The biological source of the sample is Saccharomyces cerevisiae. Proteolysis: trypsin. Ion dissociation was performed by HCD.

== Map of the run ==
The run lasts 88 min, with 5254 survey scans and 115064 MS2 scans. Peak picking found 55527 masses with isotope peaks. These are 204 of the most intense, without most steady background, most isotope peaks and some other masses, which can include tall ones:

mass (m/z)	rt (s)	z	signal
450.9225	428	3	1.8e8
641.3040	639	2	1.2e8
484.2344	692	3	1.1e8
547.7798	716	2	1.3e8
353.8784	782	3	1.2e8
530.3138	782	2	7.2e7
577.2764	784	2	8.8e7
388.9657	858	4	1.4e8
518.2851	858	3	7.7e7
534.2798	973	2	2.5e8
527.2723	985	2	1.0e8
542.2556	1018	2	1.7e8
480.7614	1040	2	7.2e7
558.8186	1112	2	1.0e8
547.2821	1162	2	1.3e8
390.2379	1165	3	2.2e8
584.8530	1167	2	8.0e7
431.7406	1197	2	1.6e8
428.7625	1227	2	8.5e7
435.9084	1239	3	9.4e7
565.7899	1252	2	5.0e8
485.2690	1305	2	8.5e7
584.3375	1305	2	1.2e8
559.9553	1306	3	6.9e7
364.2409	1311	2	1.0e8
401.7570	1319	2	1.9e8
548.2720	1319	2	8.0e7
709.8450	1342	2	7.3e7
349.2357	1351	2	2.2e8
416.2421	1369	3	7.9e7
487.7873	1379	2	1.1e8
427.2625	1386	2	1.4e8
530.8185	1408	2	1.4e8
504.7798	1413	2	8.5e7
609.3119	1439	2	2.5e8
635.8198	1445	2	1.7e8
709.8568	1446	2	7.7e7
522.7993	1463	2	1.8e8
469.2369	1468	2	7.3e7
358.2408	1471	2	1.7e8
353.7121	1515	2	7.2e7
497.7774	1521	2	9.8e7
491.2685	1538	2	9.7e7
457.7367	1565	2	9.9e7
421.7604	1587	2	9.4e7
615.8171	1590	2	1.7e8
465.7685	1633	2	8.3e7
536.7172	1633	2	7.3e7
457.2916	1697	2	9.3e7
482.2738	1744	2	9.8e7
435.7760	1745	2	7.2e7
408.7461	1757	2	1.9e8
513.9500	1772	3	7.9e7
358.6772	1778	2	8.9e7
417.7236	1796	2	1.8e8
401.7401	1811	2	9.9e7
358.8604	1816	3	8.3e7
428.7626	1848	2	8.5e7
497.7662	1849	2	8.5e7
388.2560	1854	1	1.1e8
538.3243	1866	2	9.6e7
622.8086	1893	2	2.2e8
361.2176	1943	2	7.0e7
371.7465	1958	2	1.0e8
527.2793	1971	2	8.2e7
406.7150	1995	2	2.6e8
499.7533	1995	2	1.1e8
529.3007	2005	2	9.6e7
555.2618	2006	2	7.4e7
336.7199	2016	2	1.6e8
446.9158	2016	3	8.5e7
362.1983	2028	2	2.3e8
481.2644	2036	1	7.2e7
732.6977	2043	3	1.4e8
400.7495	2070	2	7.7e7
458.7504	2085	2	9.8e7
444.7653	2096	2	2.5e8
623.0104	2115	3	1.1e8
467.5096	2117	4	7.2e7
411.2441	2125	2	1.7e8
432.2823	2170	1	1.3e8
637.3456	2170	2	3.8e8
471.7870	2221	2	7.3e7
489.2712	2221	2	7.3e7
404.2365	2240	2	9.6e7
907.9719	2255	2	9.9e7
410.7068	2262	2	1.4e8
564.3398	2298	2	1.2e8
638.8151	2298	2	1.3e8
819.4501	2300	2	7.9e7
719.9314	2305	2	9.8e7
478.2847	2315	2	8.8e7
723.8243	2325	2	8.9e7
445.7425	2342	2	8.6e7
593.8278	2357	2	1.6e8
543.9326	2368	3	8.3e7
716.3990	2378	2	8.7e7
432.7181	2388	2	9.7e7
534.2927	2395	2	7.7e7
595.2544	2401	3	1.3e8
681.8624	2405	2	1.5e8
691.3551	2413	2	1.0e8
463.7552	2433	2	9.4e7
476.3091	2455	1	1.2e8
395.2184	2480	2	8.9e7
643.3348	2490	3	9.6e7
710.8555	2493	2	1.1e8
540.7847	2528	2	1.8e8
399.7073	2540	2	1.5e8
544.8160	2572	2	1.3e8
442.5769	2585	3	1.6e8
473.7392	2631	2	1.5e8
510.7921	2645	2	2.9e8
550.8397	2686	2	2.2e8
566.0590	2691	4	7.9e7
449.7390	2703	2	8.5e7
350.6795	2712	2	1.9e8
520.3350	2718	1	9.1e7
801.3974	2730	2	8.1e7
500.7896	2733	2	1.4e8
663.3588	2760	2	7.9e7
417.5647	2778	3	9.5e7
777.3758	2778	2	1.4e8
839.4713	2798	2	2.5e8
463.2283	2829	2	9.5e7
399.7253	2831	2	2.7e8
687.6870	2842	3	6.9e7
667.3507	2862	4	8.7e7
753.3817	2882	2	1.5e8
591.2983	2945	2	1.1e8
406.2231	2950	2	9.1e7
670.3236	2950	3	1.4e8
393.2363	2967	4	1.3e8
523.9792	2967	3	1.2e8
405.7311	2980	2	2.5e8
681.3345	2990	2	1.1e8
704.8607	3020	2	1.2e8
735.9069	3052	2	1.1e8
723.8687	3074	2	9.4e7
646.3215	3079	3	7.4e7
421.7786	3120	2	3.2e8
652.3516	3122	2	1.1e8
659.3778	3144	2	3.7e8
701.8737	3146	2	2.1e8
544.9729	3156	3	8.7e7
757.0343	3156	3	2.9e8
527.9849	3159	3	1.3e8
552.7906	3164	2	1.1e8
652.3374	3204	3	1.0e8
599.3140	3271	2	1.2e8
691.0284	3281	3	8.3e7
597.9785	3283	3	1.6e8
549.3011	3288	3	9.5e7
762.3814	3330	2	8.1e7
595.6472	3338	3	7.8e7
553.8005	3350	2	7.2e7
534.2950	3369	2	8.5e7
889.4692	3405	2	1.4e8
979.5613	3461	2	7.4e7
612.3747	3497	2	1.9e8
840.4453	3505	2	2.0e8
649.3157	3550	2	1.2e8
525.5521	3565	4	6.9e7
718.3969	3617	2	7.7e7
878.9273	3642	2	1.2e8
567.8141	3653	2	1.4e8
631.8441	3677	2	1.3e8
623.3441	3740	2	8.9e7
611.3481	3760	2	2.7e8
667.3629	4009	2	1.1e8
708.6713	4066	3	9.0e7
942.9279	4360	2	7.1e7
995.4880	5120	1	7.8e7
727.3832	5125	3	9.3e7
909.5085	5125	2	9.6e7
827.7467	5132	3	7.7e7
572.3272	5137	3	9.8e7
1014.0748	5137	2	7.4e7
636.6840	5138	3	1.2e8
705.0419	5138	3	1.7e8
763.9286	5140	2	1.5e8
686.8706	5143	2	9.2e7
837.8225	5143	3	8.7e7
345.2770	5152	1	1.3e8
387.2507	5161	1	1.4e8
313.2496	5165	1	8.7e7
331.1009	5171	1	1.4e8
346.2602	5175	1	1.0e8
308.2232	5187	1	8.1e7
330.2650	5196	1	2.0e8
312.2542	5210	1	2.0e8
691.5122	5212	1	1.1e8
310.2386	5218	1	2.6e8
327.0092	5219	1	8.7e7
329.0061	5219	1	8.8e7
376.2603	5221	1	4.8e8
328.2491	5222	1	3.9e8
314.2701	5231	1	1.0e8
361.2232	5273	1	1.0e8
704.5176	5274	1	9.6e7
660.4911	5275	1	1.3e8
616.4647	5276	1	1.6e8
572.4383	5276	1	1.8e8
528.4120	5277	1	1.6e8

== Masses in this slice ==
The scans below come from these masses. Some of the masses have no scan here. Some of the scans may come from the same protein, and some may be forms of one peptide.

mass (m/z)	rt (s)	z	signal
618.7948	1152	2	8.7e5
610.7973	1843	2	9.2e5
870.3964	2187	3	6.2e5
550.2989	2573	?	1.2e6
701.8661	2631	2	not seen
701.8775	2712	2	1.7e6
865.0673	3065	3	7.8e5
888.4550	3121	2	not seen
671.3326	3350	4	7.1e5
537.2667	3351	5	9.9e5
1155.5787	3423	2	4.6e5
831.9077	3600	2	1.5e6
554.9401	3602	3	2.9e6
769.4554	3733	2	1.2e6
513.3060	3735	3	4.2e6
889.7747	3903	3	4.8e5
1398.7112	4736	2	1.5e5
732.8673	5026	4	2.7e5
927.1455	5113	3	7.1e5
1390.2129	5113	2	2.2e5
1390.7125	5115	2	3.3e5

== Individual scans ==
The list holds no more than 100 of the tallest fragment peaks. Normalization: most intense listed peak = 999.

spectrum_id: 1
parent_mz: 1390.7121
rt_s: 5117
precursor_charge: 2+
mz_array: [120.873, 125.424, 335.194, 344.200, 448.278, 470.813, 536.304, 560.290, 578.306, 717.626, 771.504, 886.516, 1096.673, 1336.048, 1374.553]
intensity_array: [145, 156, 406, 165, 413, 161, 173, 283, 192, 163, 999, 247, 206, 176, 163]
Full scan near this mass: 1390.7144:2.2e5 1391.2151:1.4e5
Peaks accounted for:
335.194 y3 +STK
448.278 y4 +L
771.504 y7 +PIL
886.516 y8 +D
1096.673 y10 +PI
344.200 b3 +MIV
578.306 b5 +SF
560.290 b5-H2O
Top hit: MIVSFVVDNSDSTSNSPIDPILLSTK selected as M+1
Conf.: fair, 70%
Next best: MIVSFVVDN(deam)SDSTSNSPIDPILLSTK [speculative, 10%]; MIVSFVVDNSDSTSN(deam)SPIDPILLSTK [speculative, 10%]

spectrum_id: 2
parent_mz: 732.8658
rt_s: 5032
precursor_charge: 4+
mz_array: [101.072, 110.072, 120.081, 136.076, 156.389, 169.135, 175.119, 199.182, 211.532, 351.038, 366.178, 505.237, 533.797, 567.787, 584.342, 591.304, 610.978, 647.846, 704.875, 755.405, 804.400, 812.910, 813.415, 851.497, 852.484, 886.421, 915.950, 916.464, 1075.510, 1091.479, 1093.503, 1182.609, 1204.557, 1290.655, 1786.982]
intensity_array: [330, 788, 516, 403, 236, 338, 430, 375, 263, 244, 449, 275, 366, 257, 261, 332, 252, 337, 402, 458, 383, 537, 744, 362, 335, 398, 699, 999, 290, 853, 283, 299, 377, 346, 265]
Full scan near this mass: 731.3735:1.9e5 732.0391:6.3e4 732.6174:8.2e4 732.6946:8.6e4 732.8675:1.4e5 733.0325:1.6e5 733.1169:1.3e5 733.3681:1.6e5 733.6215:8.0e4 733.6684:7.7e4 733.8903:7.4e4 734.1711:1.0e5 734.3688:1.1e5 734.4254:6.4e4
Peaks accounted for:
175.119 y1 +R
851.497 y7
533.797 y10++ +SGA
591.304 y11++ +D
647.846 y12++ +L
704.875 y13++ +N
755.405 y14++ +T
812.910 y15++ +D
1091.479 b8
1204.557 b9 +L
804.400 y15-NH3++
110.072 Imm-H
120.081 Imm-F
813.415 y15++ iso1
Top hit: EWFRDVEELVDTNLDSGAHINVVNR selected as M+1
Conf.: good, 90%

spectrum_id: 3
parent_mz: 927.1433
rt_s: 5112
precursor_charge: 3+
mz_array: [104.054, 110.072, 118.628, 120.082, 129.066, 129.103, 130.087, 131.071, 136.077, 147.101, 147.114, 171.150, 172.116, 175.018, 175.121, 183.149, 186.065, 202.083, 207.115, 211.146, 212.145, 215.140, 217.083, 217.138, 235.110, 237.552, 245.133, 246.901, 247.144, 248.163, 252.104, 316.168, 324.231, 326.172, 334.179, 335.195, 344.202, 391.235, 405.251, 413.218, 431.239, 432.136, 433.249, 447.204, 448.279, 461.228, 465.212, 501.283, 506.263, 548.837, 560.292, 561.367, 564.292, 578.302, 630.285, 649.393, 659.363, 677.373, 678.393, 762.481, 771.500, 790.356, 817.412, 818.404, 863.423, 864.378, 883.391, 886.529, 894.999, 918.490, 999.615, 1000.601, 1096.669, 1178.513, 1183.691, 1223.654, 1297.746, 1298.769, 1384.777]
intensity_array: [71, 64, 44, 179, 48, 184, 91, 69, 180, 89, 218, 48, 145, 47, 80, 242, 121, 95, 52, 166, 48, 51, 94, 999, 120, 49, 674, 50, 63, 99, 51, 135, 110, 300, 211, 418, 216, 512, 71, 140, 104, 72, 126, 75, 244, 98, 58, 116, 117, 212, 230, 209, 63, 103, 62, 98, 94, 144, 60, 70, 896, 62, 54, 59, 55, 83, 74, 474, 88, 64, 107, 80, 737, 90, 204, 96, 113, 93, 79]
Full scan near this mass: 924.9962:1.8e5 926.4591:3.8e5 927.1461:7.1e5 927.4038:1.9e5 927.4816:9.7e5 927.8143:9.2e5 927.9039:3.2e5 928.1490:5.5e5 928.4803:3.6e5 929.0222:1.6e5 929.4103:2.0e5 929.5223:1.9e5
Peaks accounted for:
147.114 y1 +K
248.163 y2 +T
335.195 y3 +S
448.279 y4 +L
561.367 y5 +L
771.500 y7 +PI
886.529 y8 +D
999.615 y9 +I
1096.669 y10 +P
548.837 y10++
1183.691 y11 +S
1297.746 y12 +N
1384.777 y13 +S
245.133 b2 +MI
344.202 b3 +V
431.239 b4 +S
578.302 b5 +F
677.373 b6 +V
129.103 y1-H2O
130.087 y1-NH3
560.292 b5-H2O
659.363 b6-H2O
217.138 a2
183.149 PI-CO internal
202.083 NS internal
207.115 SF-CO internal
211.146 PI internal
235.110 SF internal
247.144 FV internal
316.168 VSF-H2O internal
324.231 PIL internal
326.172 PID internal
334.179 VSF internal
432.136 DNSD internal
433.249 VSFV internal
649.393 PIDPIL internal
104.054 Imm-M
120.082 Imm-F
Top hit: MIVSFVVDNSDSTSNSPIDPILLSTK
Conf.: firm, 99%

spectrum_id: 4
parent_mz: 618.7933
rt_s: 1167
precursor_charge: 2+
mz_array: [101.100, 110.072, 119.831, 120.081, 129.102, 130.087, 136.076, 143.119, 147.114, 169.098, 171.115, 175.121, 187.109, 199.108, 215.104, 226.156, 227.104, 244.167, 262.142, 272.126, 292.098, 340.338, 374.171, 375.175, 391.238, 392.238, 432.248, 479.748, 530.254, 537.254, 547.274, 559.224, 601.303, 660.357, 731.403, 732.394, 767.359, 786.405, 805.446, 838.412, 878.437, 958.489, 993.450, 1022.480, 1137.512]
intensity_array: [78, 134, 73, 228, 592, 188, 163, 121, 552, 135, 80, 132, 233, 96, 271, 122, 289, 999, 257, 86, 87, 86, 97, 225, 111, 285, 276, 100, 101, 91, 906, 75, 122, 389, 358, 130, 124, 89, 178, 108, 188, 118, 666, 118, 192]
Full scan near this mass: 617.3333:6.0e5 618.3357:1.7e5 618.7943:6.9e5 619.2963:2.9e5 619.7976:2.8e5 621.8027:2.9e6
Peaks accounted for:
147.114 y1 +K
262.142 y2 +D
432.248 y4 +GI
547.274 y5 +N(deam)
660.357 y6 +L
731.403 y7 +A
878.437 y8 +M(ox)
1022.480 y10 +GS
1137.512 y11 +D
215.104 b2 +VD
272.126 b3 +G
129.102 y1-H2O
130.087 y1-NH3
530.254 y5-NH3
958.489 y10-CH4SO
559.224 b6-H2O
187.109 a2
143.119 GI-CO internal
171.115 GI internal
292.098 GSM(ox) internal
Top hit: VDGSM(ox)ALN(deam)GIDK
Conf.: firm, 99%

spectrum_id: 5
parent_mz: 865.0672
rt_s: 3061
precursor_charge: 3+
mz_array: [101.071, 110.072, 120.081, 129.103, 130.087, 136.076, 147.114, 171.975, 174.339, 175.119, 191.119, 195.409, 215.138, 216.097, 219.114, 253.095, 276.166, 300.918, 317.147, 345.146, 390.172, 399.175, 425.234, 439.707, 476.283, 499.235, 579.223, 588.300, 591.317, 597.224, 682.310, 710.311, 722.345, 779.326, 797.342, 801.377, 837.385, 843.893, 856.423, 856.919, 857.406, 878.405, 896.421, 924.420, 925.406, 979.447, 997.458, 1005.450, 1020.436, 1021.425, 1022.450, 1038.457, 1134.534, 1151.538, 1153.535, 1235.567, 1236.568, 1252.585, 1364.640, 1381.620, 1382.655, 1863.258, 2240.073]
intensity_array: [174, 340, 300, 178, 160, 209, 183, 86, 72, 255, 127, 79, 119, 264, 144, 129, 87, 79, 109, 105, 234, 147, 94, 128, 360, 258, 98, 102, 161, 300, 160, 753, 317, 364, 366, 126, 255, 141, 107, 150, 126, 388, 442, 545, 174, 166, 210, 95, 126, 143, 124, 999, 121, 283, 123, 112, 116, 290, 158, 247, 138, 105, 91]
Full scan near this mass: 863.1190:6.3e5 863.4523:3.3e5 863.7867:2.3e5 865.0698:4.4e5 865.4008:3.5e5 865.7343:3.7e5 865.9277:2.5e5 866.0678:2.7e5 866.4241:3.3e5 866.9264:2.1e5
Peaks accounted for:
175.119 y1 +R
276.166 y2 +T
476.283 y4 +SL
591.317 y5 +D
722.345 y6 +M
837.385 y7 +D
924.420 y8 +S
1038.457 y9 +N
1151.538 y10 +L
1252.585 y11 +T
1381.620 y12 +E
253.095 b2 +HD
597.224 b6
710.311 b7 +I
797.342 b8 +S
399.175 b8++
896.421 b9 +V
997.458 b10 +T
499.235 b10++
1020.436 y9-H2O
1021.425 y9-NH3
1235.567 y11-NH3
682.310 y12-H2O++
579.223 b6-H2O
779.326 b8-H2O
390.172 b8-H2O++
878.405 b9-H2O
439.707 b9-H2O++
979.447 b10-H2O
215.138 TL internal
216.097 SQ internal
317.147 TSQ internal
101.071 Imm-Q
110.072 Imm-H
1236.568 y11-NH3 iso1
Top hit: HDEGSAISVTSQETLNSDMDSLTR
Conf.: firm, 99%

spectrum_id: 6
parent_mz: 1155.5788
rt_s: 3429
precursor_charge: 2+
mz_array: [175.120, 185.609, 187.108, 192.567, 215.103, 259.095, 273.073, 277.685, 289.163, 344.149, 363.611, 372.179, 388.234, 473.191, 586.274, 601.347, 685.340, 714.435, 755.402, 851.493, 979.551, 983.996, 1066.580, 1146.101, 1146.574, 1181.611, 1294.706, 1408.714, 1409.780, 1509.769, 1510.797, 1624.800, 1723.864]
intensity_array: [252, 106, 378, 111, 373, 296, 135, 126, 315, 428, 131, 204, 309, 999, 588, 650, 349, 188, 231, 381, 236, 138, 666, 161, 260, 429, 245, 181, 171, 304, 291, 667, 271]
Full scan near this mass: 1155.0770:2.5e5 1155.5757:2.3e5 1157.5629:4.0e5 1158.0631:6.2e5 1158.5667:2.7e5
Peaks accounted for:
175.120 y1 +R
289.163 y2 +N
388.234 y3 +V
601.347 y5 +NV
714.435 y6 +I
851.493 y7 +H
979.551 y9 +GA
1066.580 y10 +S
1181.611 y11 +D
1294.706 y12 +L
1408.714 y13 +N
1509.769 y14 +T
755.402 y14++
1624.800 y15 +D
1723.864 y16 +V
215.103 b2 +DV
344.149 b3 +E
473.191 b4 +E
586.274 b5 +L
685.340 b6 +V
187.108 a2
1146.574 precursor-NH3++
259.095 EE internal
372.179 EEL internal
Top hit: DVEELVDTNLDSGAHINVVNR selected as M+1
Conf.: firm, 99%

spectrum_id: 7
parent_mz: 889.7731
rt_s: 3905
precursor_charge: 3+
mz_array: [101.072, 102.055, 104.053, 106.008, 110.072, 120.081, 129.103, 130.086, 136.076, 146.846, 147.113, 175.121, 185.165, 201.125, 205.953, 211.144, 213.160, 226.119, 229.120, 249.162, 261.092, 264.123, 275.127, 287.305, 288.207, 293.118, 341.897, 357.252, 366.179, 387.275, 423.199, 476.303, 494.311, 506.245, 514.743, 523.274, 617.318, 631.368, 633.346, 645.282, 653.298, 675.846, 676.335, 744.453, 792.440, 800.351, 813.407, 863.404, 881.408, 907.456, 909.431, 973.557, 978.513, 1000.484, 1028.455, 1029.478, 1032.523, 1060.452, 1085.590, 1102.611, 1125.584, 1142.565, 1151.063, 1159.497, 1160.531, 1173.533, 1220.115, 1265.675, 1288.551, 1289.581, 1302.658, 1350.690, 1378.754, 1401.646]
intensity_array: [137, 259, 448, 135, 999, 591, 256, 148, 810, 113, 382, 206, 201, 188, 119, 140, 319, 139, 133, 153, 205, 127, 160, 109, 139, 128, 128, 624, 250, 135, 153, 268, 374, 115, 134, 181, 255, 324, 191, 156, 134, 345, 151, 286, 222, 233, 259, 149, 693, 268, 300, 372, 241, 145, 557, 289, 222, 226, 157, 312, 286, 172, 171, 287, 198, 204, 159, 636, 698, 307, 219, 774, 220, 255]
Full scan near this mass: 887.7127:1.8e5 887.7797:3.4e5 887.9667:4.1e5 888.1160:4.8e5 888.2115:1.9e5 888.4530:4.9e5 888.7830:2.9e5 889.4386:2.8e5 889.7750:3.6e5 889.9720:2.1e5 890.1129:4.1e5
Peaks accounted for:
147.113 y1 +K
357.252 y3 +PI
494.311 y4 +H
631.368 y5 +H
744.453 y6 +L
973.557 y8 +TQ
1102.611 y9 +E
1265.675 y10 +Y
633.346 y10++
1378.754 y11 +I
1151.063 y19++
813.407 y20+++ +H
229.120 b2 +VE
366.179 b3 +H
423.199 b4 +G
881.408 b8
1028.455 b9 +F
514.743 b9++
1159.497 b10 +M
1288.551 b11 +E
1401.646 b12 +I
129.103 y1-H2O
130.086 y1-NH3
476.303 y4-H2O
1085.590 y9-NH3
1142.565 y19-NH3++
863.404 b8-H2O
201.125 a2
1000.484 a9
211.144 PI internal
261.092 ME internal
275.127 HH internal
101.072 Imm-Q
102.055 Imm-E
104.053 Imm-M
110.072 Imm-H
120.081 Imm-F
136.076 Imm-Y
Top hit: VEHGDLTEFMEIYETQLHHPIK selected as M+1
Conf.: firm, 99%

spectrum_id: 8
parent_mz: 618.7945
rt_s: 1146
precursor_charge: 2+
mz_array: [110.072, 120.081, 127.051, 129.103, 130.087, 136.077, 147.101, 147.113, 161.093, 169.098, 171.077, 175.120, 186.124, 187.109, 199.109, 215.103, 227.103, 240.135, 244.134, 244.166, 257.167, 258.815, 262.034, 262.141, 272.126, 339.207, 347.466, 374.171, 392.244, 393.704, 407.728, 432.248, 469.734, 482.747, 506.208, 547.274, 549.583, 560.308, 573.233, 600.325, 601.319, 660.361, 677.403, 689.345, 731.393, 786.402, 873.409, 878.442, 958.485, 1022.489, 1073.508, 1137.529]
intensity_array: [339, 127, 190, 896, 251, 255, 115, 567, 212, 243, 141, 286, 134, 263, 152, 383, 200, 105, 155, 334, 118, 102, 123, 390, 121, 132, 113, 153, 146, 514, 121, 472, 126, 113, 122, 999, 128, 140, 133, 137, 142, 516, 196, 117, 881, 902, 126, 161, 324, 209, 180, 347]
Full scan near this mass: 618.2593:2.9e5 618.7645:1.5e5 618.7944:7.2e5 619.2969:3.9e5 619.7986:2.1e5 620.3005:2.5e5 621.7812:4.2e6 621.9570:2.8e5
The same precursor as scan 4 and at about the same time. The peaks in common include that scan's y2, y4, y5, y6, y7, y8, y10 and y11.
Peaks accounted for:
147.113 y1 +K
262.141 y2 +D
432.248 y4 +GI
547.274 y5 +N(deam)
660.361 y6 +L
731.393 y7 +A
878.442 y8 +M(ox)
1022.489 y10 +GS
1137.529 y11 +D
215.103 b2 +VD
272.126 b3 +G
129.103 y1-H2O
130.087 y1-NH3
958.485 y10-CH4SO
187.109 a2
244.134 a3
Top hit: VDGSM(ox)ALN(deam)GIDK
Conf.: firm, 99%

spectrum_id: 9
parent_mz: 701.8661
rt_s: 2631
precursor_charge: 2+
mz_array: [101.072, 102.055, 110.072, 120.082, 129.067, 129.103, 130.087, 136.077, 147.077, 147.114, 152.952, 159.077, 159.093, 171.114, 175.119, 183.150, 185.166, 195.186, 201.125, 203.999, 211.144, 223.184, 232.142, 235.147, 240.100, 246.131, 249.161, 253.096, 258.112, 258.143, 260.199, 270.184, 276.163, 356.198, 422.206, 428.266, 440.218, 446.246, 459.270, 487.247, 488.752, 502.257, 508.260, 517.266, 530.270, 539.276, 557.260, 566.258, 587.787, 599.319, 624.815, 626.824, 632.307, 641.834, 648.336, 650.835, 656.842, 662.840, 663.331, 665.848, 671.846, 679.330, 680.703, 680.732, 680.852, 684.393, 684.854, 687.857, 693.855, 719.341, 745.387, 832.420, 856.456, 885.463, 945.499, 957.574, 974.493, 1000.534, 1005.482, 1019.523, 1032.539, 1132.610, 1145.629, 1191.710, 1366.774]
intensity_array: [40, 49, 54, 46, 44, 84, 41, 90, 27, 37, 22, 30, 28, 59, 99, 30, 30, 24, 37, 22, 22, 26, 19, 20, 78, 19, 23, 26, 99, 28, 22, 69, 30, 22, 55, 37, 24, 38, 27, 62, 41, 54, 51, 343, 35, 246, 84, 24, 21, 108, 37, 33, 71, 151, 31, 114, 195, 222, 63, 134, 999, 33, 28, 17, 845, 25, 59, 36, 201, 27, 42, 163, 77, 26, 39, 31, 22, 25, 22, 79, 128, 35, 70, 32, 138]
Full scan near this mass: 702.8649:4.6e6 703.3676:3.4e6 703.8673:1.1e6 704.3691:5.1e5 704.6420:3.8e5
Peaks accounted for:
175.119 y1 +R
517.266 y4 +NVE
632.307 y5 +N(deam)
745.387 y6 +L
832.420 y7 +S
945.499 y8 +I
1032.539 y9 +S
1145.629 y10 +I
258.112 b2 +EQ
508.260 y9-NH3++
240.100 b2-H2O
440.218 b4-H2O
102.055 a1
101.072 Imm-Q
Top hit: EQISISLN(deam)NVER
Conf.: good, 90%
Next best: EQISISLNN(deam)VER [speculative, 5%]

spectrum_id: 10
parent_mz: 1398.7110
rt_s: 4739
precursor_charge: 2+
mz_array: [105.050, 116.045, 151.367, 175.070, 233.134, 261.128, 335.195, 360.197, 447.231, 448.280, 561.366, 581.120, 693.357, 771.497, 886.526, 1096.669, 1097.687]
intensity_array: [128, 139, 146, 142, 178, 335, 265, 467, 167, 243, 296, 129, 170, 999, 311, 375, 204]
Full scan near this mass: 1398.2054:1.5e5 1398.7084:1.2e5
Peaks accounted for:
335.195 y3 +STK
448.280 y4 +L
561.366 y5 +L
771.497 y7 +PI
886.526 y8 +D
1096.669 y10 +PI
261.128 b2 +M(ox)I
360.197 b3 +V
447.231 b4 +S
233.134 a2
Top hit: M(ox)IVSFVVDNSDSTSNSPIDPILLSTK selected as M+1
Conf.: good, 85%
Next best: anything else [speculative, 15%]

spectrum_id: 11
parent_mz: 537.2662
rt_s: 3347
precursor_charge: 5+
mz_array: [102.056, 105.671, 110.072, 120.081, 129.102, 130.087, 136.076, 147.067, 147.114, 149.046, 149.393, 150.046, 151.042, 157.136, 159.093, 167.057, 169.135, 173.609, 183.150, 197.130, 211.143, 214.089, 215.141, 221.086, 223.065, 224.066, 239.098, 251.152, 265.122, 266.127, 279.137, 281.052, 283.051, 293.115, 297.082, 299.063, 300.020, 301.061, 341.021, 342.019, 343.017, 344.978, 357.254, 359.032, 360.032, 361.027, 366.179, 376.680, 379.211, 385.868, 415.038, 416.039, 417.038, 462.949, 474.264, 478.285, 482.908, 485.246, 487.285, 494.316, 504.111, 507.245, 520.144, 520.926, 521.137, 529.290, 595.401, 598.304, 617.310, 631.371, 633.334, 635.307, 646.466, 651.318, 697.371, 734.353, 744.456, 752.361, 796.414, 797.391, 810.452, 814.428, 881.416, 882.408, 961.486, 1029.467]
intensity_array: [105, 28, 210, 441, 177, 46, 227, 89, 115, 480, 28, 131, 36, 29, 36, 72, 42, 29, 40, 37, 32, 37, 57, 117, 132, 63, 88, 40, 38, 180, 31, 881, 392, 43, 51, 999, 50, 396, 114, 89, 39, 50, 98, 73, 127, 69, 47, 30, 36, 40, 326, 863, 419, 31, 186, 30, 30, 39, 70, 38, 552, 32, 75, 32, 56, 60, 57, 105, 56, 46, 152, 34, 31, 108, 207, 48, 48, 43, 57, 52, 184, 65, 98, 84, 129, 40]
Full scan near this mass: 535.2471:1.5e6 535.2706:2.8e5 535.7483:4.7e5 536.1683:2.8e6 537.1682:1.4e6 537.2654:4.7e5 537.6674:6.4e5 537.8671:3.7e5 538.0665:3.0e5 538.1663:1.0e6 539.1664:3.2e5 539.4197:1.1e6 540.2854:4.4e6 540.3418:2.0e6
Peaks accounted for:
147.114 y1 +K
357.254 y3 +PI
494.316 y4 +H
631.371 y5 +H
744.456 y6 +L
487.285 y8++ +TQ
633.334 y10++ +YE
366.179 b3 +VEH
651.318 b6 +GDL
752.361 b7 +T
376.680 b7++
881.416 b8 +E
129.102 y1-H2O
130.087 y1-NH3
478.285 y8-H2O++
734.353 b7-H2O
102.056 Imm-E
110.072 Imm-H
120.081 Imm-F
136.076 Imm-Y
Top hit: VEHGDLTEFM(ox)EIYETQLHHPIK
Conf.: firm, 99%

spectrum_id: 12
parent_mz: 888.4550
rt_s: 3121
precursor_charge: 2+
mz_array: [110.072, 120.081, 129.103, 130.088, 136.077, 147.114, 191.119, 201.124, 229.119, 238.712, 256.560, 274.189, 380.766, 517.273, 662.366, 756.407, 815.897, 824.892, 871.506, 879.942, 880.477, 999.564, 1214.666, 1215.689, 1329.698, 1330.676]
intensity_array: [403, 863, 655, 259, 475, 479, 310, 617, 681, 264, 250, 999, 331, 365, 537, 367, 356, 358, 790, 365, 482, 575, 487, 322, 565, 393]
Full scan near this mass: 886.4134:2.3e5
Peaks accounted for:
274.189 y2 +VR
517.273 y4 +QD
871.506 y7 +QLI
999.564 y8 +Q
1214.666 y10 +SQ
1329.698 y11 +D
229.119 b2 +EV
201.124 a2
879.942 precursor-NH3++
120.081 Imm-F
Top hit: EVAFDSQQQLIQDVR
Conf.: firm, 99%

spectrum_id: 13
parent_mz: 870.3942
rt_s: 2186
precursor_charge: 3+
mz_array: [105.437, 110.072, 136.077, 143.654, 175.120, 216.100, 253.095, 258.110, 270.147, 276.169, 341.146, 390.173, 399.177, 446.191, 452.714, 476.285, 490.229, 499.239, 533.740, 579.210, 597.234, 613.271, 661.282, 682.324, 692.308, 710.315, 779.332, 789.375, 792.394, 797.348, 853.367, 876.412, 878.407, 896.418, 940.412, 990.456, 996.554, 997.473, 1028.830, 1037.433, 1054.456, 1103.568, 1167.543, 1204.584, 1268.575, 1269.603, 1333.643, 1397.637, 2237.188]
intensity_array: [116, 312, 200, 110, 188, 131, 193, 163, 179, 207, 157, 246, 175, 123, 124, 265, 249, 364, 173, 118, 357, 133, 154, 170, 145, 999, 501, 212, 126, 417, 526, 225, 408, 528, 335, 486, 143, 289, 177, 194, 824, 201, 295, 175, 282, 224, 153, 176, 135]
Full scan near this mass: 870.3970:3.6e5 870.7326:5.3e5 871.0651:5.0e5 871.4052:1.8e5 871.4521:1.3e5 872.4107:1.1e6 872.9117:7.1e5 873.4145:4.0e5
Compared with scan 5, the neutral mass is about 15.98 Da heavier. Recurring here: scan 5's b8, b8++, b9, b10, b10++, y1, y2 and y4. Shifted by that mass: that scan's y7 to 853.367, y8 to 940.412, y9 to 1054.456, y10 to 1167.543, y11 to 1268.575.
Peaks accounted for:
175.120 y1 +R
276.169 y2 +T
476.285 y4 +SL
853.367 y7 +DM(ox)D
940.412 y8 +S
1054.456 y9 +N
1167.543 y10 +L
1268.575 y11 +T
1397.637 y12 +E
253.095 b2 +HD
597.234 b6
710.315 b7 +I
797.348 b8 +S
399.177 b8++
896.418 b9 +V
997.473 b10 +T
499.239 b10++
789.375 y7-CH4SO
876.412 y8-CH4SO
990.456 y9-CH4SO
1037.433 y9-NH3
1204.584 y11-CH4SO
579.210 b6-H2O
692.308 b7-H2O
779.332 b8-H2O
390.173 b8-H2O++
878.407 b9-H2O
490.229 b10-H2O++
533.740 b11-H2O++
682.324 a7
216.100 SQ internal
258.110 QE internal
446.191 TSQE internal
110.072 Imm-H
Top hit: HDEGSAISVTSQETLNSDM(ox)DSLTR
Conf.: firm, 99%

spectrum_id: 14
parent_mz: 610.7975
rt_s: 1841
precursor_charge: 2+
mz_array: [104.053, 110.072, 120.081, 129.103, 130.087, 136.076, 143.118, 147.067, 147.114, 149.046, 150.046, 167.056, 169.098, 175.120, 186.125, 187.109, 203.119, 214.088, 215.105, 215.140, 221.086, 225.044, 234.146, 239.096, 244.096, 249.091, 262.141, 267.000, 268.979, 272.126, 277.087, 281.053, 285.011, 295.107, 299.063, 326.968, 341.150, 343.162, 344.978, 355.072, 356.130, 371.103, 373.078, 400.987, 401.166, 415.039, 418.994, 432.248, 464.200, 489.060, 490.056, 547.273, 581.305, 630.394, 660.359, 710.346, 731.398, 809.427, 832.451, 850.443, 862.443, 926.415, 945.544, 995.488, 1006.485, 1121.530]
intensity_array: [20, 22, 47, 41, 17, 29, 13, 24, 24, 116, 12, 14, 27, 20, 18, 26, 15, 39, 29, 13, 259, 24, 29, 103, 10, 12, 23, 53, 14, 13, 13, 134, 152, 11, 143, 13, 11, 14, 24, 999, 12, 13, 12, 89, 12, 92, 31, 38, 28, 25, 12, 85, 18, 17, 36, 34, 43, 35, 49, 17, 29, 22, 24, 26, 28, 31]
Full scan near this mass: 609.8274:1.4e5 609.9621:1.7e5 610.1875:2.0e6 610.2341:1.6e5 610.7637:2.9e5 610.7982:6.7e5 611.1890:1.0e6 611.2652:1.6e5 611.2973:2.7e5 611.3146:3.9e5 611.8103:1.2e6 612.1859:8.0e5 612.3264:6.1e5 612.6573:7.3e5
Against scan 4, this peptide measures about 15.99 Da lighter. The peaks in common include that scan's b2, b3, y1, y2, y4, y5, y6 and y7. Moved by the same mass: that scan's y8 to 862.443, y10 to 1006.485, y11 to 1121.530.
Peaks accounted for:
147.114 y1 +K
262.141 y2 +D
432.248 y4 +GI
547.273 y5 +N(deam)
660.359 y6 +L
731.398 y7 +A
862.443 y8 +M
1006.485 y10 +GS
1121.530 y11 +D
215.105 b2 +VD
272.126 b3 +G
129.103 y1-H2O
130.087 y1-NH3
341.150 b4-H2O
187.109 a2
104.053 Imm-M
Top hit: VDGSMALN(deam)GIDK
Conf.: good, 90%

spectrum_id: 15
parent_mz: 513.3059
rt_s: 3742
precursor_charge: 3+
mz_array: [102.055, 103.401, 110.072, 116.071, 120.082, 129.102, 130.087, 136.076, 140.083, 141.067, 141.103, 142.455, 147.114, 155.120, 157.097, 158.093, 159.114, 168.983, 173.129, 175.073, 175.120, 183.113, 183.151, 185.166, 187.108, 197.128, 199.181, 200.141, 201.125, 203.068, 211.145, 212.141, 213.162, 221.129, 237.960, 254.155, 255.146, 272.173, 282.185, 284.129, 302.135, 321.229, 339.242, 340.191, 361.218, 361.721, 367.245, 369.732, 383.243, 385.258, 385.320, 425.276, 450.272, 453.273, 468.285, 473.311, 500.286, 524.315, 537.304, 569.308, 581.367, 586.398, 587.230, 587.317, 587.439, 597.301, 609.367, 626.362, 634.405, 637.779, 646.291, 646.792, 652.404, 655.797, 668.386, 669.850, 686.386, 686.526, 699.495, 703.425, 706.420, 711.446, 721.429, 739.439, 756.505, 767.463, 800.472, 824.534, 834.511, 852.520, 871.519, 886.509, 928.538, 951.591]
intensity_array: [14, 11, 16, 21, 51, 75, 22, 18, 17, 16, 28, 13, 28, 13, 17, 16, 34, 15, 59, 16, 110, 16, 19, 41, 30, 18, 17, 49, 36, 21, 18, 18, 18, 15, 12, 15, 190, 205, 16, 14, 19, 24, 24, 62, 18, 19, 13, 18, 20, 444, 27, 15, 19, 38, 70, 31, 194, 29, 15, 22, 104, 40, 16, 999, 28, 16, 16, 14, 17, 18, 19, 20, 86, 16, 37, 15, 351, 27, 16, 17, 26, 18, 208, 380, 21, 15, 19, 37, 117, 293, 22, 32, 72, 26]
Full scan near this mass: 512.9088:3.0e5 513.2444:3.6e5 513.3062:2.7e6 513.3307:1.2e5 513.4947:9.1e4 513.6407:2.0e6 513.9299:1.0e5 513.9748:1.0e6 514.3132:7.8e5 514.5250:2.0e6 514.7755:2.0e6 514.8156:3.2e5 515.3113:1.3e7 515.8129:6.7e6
Peaks accounted for:
175.120 y1 +R
272.173 y2 +P
385.258 y3 +I
500.286 y4 +D
587.317 y5 +S
686.386 y6 +V
886.509 y8 +SL
339.242 b3 +KPI
468.285 b4 +E
581.367 b5 +I
652.404 b6 +A
739.439 b7 +S
852.520 b8 +L
951.591 b9 +V
158.093 y1-NH3
255.146 y2-NH3
367.245 y3-H2O
569.308 y5-H2O
321.229 b3-H2O
450.272 b4-H2O
282.185 b5-H2O++
721.429 b7-H2O
361.218 b7-H2O++
834.511 b8-H2O
711.446 a7
159.114 VS-CO internal
173.129 SL-CO internal
175.073 SD-CO internal
183.113 SL-H2O internal
183.151 PI-CO internal
185.166 LV-CO internal
187.108 VS internal
201.125 SL internal
203.068 SD internal
211.145 PI internal
213.162 LV internal
302.135 VSD internal
340.191 PIE internal
453.273 PIEI internal
102.055 Imm-E
Top hit: KPIEIASLVSDIPR
Conf.: firm, 99%

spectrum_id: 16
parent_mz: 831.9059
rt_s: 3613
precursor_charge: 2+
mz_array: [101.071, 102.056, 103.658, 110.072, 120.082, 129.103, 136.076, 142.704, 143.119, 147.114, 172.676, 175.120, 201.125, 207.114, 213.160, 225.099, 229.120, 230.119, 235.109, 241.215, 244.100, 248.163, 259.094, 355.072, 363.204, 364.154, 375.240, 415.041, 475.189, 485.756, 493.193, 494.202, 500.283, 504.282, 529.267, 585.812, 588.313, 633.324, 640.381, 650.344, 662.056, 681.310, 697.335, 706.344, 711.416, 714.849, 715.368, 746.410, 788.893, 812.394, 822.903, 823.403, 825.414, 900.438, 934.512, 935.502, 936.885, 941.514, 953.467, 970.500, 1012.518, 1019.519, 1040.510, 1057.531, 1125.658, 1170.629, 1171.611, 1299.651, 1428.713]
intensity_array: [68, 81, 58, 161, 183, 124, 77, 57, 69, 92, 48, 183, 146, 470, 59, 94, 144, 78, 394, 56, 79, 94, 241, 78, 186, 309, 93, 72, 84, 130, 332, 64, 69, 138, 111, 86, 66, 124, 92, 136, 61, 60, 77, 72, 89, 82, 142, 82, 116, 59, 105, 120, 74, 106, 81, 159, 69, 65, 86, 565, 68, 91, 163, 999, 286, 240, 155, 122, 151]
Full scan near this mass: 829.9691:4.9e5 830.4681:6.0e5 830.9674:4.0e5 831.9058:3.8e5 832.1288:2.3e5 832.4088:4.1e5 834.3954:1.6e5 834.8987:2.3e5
Peaks accounted for:
175.120 y1 +R
375.240 y3 +SL
504.282 y4 +E
633.324 y5 +E
746.410 y6 +L
970.500 y8 +HS
485.756 y8++
1057.531 y9 +S
529.267 y9++
1170.629 y10 +I
585.812 y10++
1299.651 y11 +E
650.344 y11++
1428.713 y12 +E
714.849 y12++
235.109 b2 +SF
364.154 b3 +E
493.193 b4 +E
953.467 y8-NH3
1040.510 y9-NH3
706.344 y12-NH3++
475.189 b4-H2O
207.114 a2
822.903 precursor-H2O++
823.403 precursor-NH3++
201.125 IS internal
225.099 SH internal
259.094 EE internal
102.056 Imm-E
110.072 Imm-H
120.082 Imm-F
Top hit: SFEEISHSLEESLR
Conf.: firm, 99%

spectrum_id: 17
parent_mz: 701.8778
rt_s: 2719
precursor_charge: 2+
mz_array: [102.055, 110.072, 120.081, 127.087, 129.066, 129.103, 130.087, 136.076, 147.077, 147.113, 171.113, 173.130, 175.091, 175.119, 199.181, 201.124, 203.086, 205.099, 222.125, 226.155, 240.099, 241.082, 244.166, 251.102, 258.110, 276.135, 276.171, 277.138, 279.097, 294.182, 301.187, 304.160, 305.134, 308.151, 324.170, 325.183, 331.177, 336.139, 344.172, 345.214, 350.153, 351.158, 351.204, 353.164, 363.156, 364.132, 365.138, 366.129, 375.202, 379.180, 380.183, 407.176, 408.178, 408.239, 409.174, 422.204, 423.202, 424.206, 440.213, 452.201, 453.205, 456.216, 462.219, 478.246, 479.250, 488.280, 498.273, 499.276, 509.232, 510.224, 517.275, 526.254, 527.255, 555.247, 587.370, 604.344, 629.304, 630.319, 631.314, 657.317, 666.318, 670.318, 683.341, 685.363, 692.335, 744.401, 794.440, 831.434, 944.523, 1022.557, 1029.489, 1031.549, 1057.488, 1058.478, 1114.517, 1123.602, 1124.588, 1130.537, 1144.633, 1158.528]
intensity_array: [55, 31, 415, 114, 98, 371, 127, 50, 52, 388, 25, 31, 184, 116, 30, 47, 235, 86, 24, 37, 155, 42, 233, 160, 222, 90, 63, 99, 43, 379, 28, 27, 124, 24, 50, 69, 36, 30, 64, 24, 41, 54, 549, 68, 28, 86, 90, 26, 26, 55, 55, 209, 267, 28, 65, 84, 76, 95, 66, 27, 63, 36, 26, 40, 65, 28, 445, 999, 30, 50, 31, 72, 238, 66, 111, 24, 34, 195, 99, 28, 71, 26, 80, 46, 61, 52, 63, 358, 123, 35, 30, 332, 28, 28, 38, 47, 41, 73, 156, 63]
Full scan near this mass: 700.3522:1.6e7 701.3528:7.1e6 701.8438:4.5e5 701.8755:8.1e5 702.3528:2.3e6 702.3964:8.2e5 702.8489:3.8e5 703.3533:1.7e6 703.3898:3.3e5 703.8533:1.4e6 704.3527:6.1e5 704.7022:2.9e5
Peaks accounted for:
175.119 y1 +R
304.160 y2 +E
517.275 y4 +NV
631.314 y5 +N
744.401 y6 +L
831.434 y7 +S
944.523 y8 +I
1031.549 y9 +S
1144.633 y10 +I
258.110 b2 +EQ
240.099 b2-H2O
241.082 b2-NH3
440.213 b4-H2O
102.055 a1
Top hit: EQISISLNNVER selected as M+1
Conf.: firm, 99%

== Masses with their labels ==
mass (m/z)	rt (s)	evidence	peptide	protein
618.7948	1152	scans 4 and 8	VDGSM(ox)ALN(deam)GIDK	NCA2
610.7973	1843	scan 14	VDGSMALN(deam)GIDK	NCA2
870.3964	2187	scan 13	HDEGSAISVTSQETLNSDM(ox)DSLTR	NCA2
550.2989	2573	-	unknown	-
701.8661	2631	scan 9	EQISISLN(deam)NVER (site uncertain)	NCA2
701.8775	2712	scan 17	EQISISLNNVER selected as M+1	NCA2
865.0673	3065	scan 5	HDEGSAISVTSQETLNSDMDSLTR	NCA2
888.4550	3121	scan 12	EVAFDSQQQLIQDVR	NCA2
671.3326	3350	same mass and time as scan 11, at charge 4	VEHGDLTEFM(ox)EIYETQLHHPIK	NCA2
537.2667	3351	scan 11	VEHGDLTEFM(ox)EIYETQLHHPIK	NCA2
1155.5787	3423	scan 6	DVEELVDTNLDSGAHINVVNR selected as M+1	NCA2
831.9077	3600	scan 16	SFEEISHSLEESLR	NCA2
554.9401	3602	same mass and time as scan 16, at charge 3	SFEEISHSLEESLR	NCA2
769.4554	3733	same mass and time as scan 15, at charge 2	KPIEIASLVSDIPR	NCA2
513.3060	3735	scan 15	KPIEIASLVSDIPR	NCA2
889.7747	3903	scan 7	VEHGDLTEFMEIYETQLHHPIK selected as M+1	NCA2
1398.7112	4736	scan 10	M(ox)IVSFVVDNSDSTSNSPIDPILLSTK selected as M+1	NCA2
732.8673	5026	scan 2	EWFRDVEELVDTNLDSGAHINVVNR selected as M+1	NCA2
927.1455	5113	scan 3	MIVSFVVDNSDSTSNSPIDPILLSTK	NCA2
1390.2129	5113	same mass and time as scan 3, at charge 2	MIVSFVVDNSDSTSNSPIDPILLSTK	NCA2
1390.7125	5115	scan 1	MIVSFVVDNSDSTSNSPIDPILLSTK selected as M+1 (uncertain)	NCA2

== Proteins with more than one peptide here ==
- Scans 1, 2, 3, 4, 5, 6, 7, 8, 9, 10, 11, 12, 13, 14, 15, 16 and 17: 10 peptides of Nuclear control of ATPase protein 2 (NCA2, Q12374). These scans cover residues 10-38, 214-227, 379-450, 470-481, 527-538 and 581-605 of its 616 residues.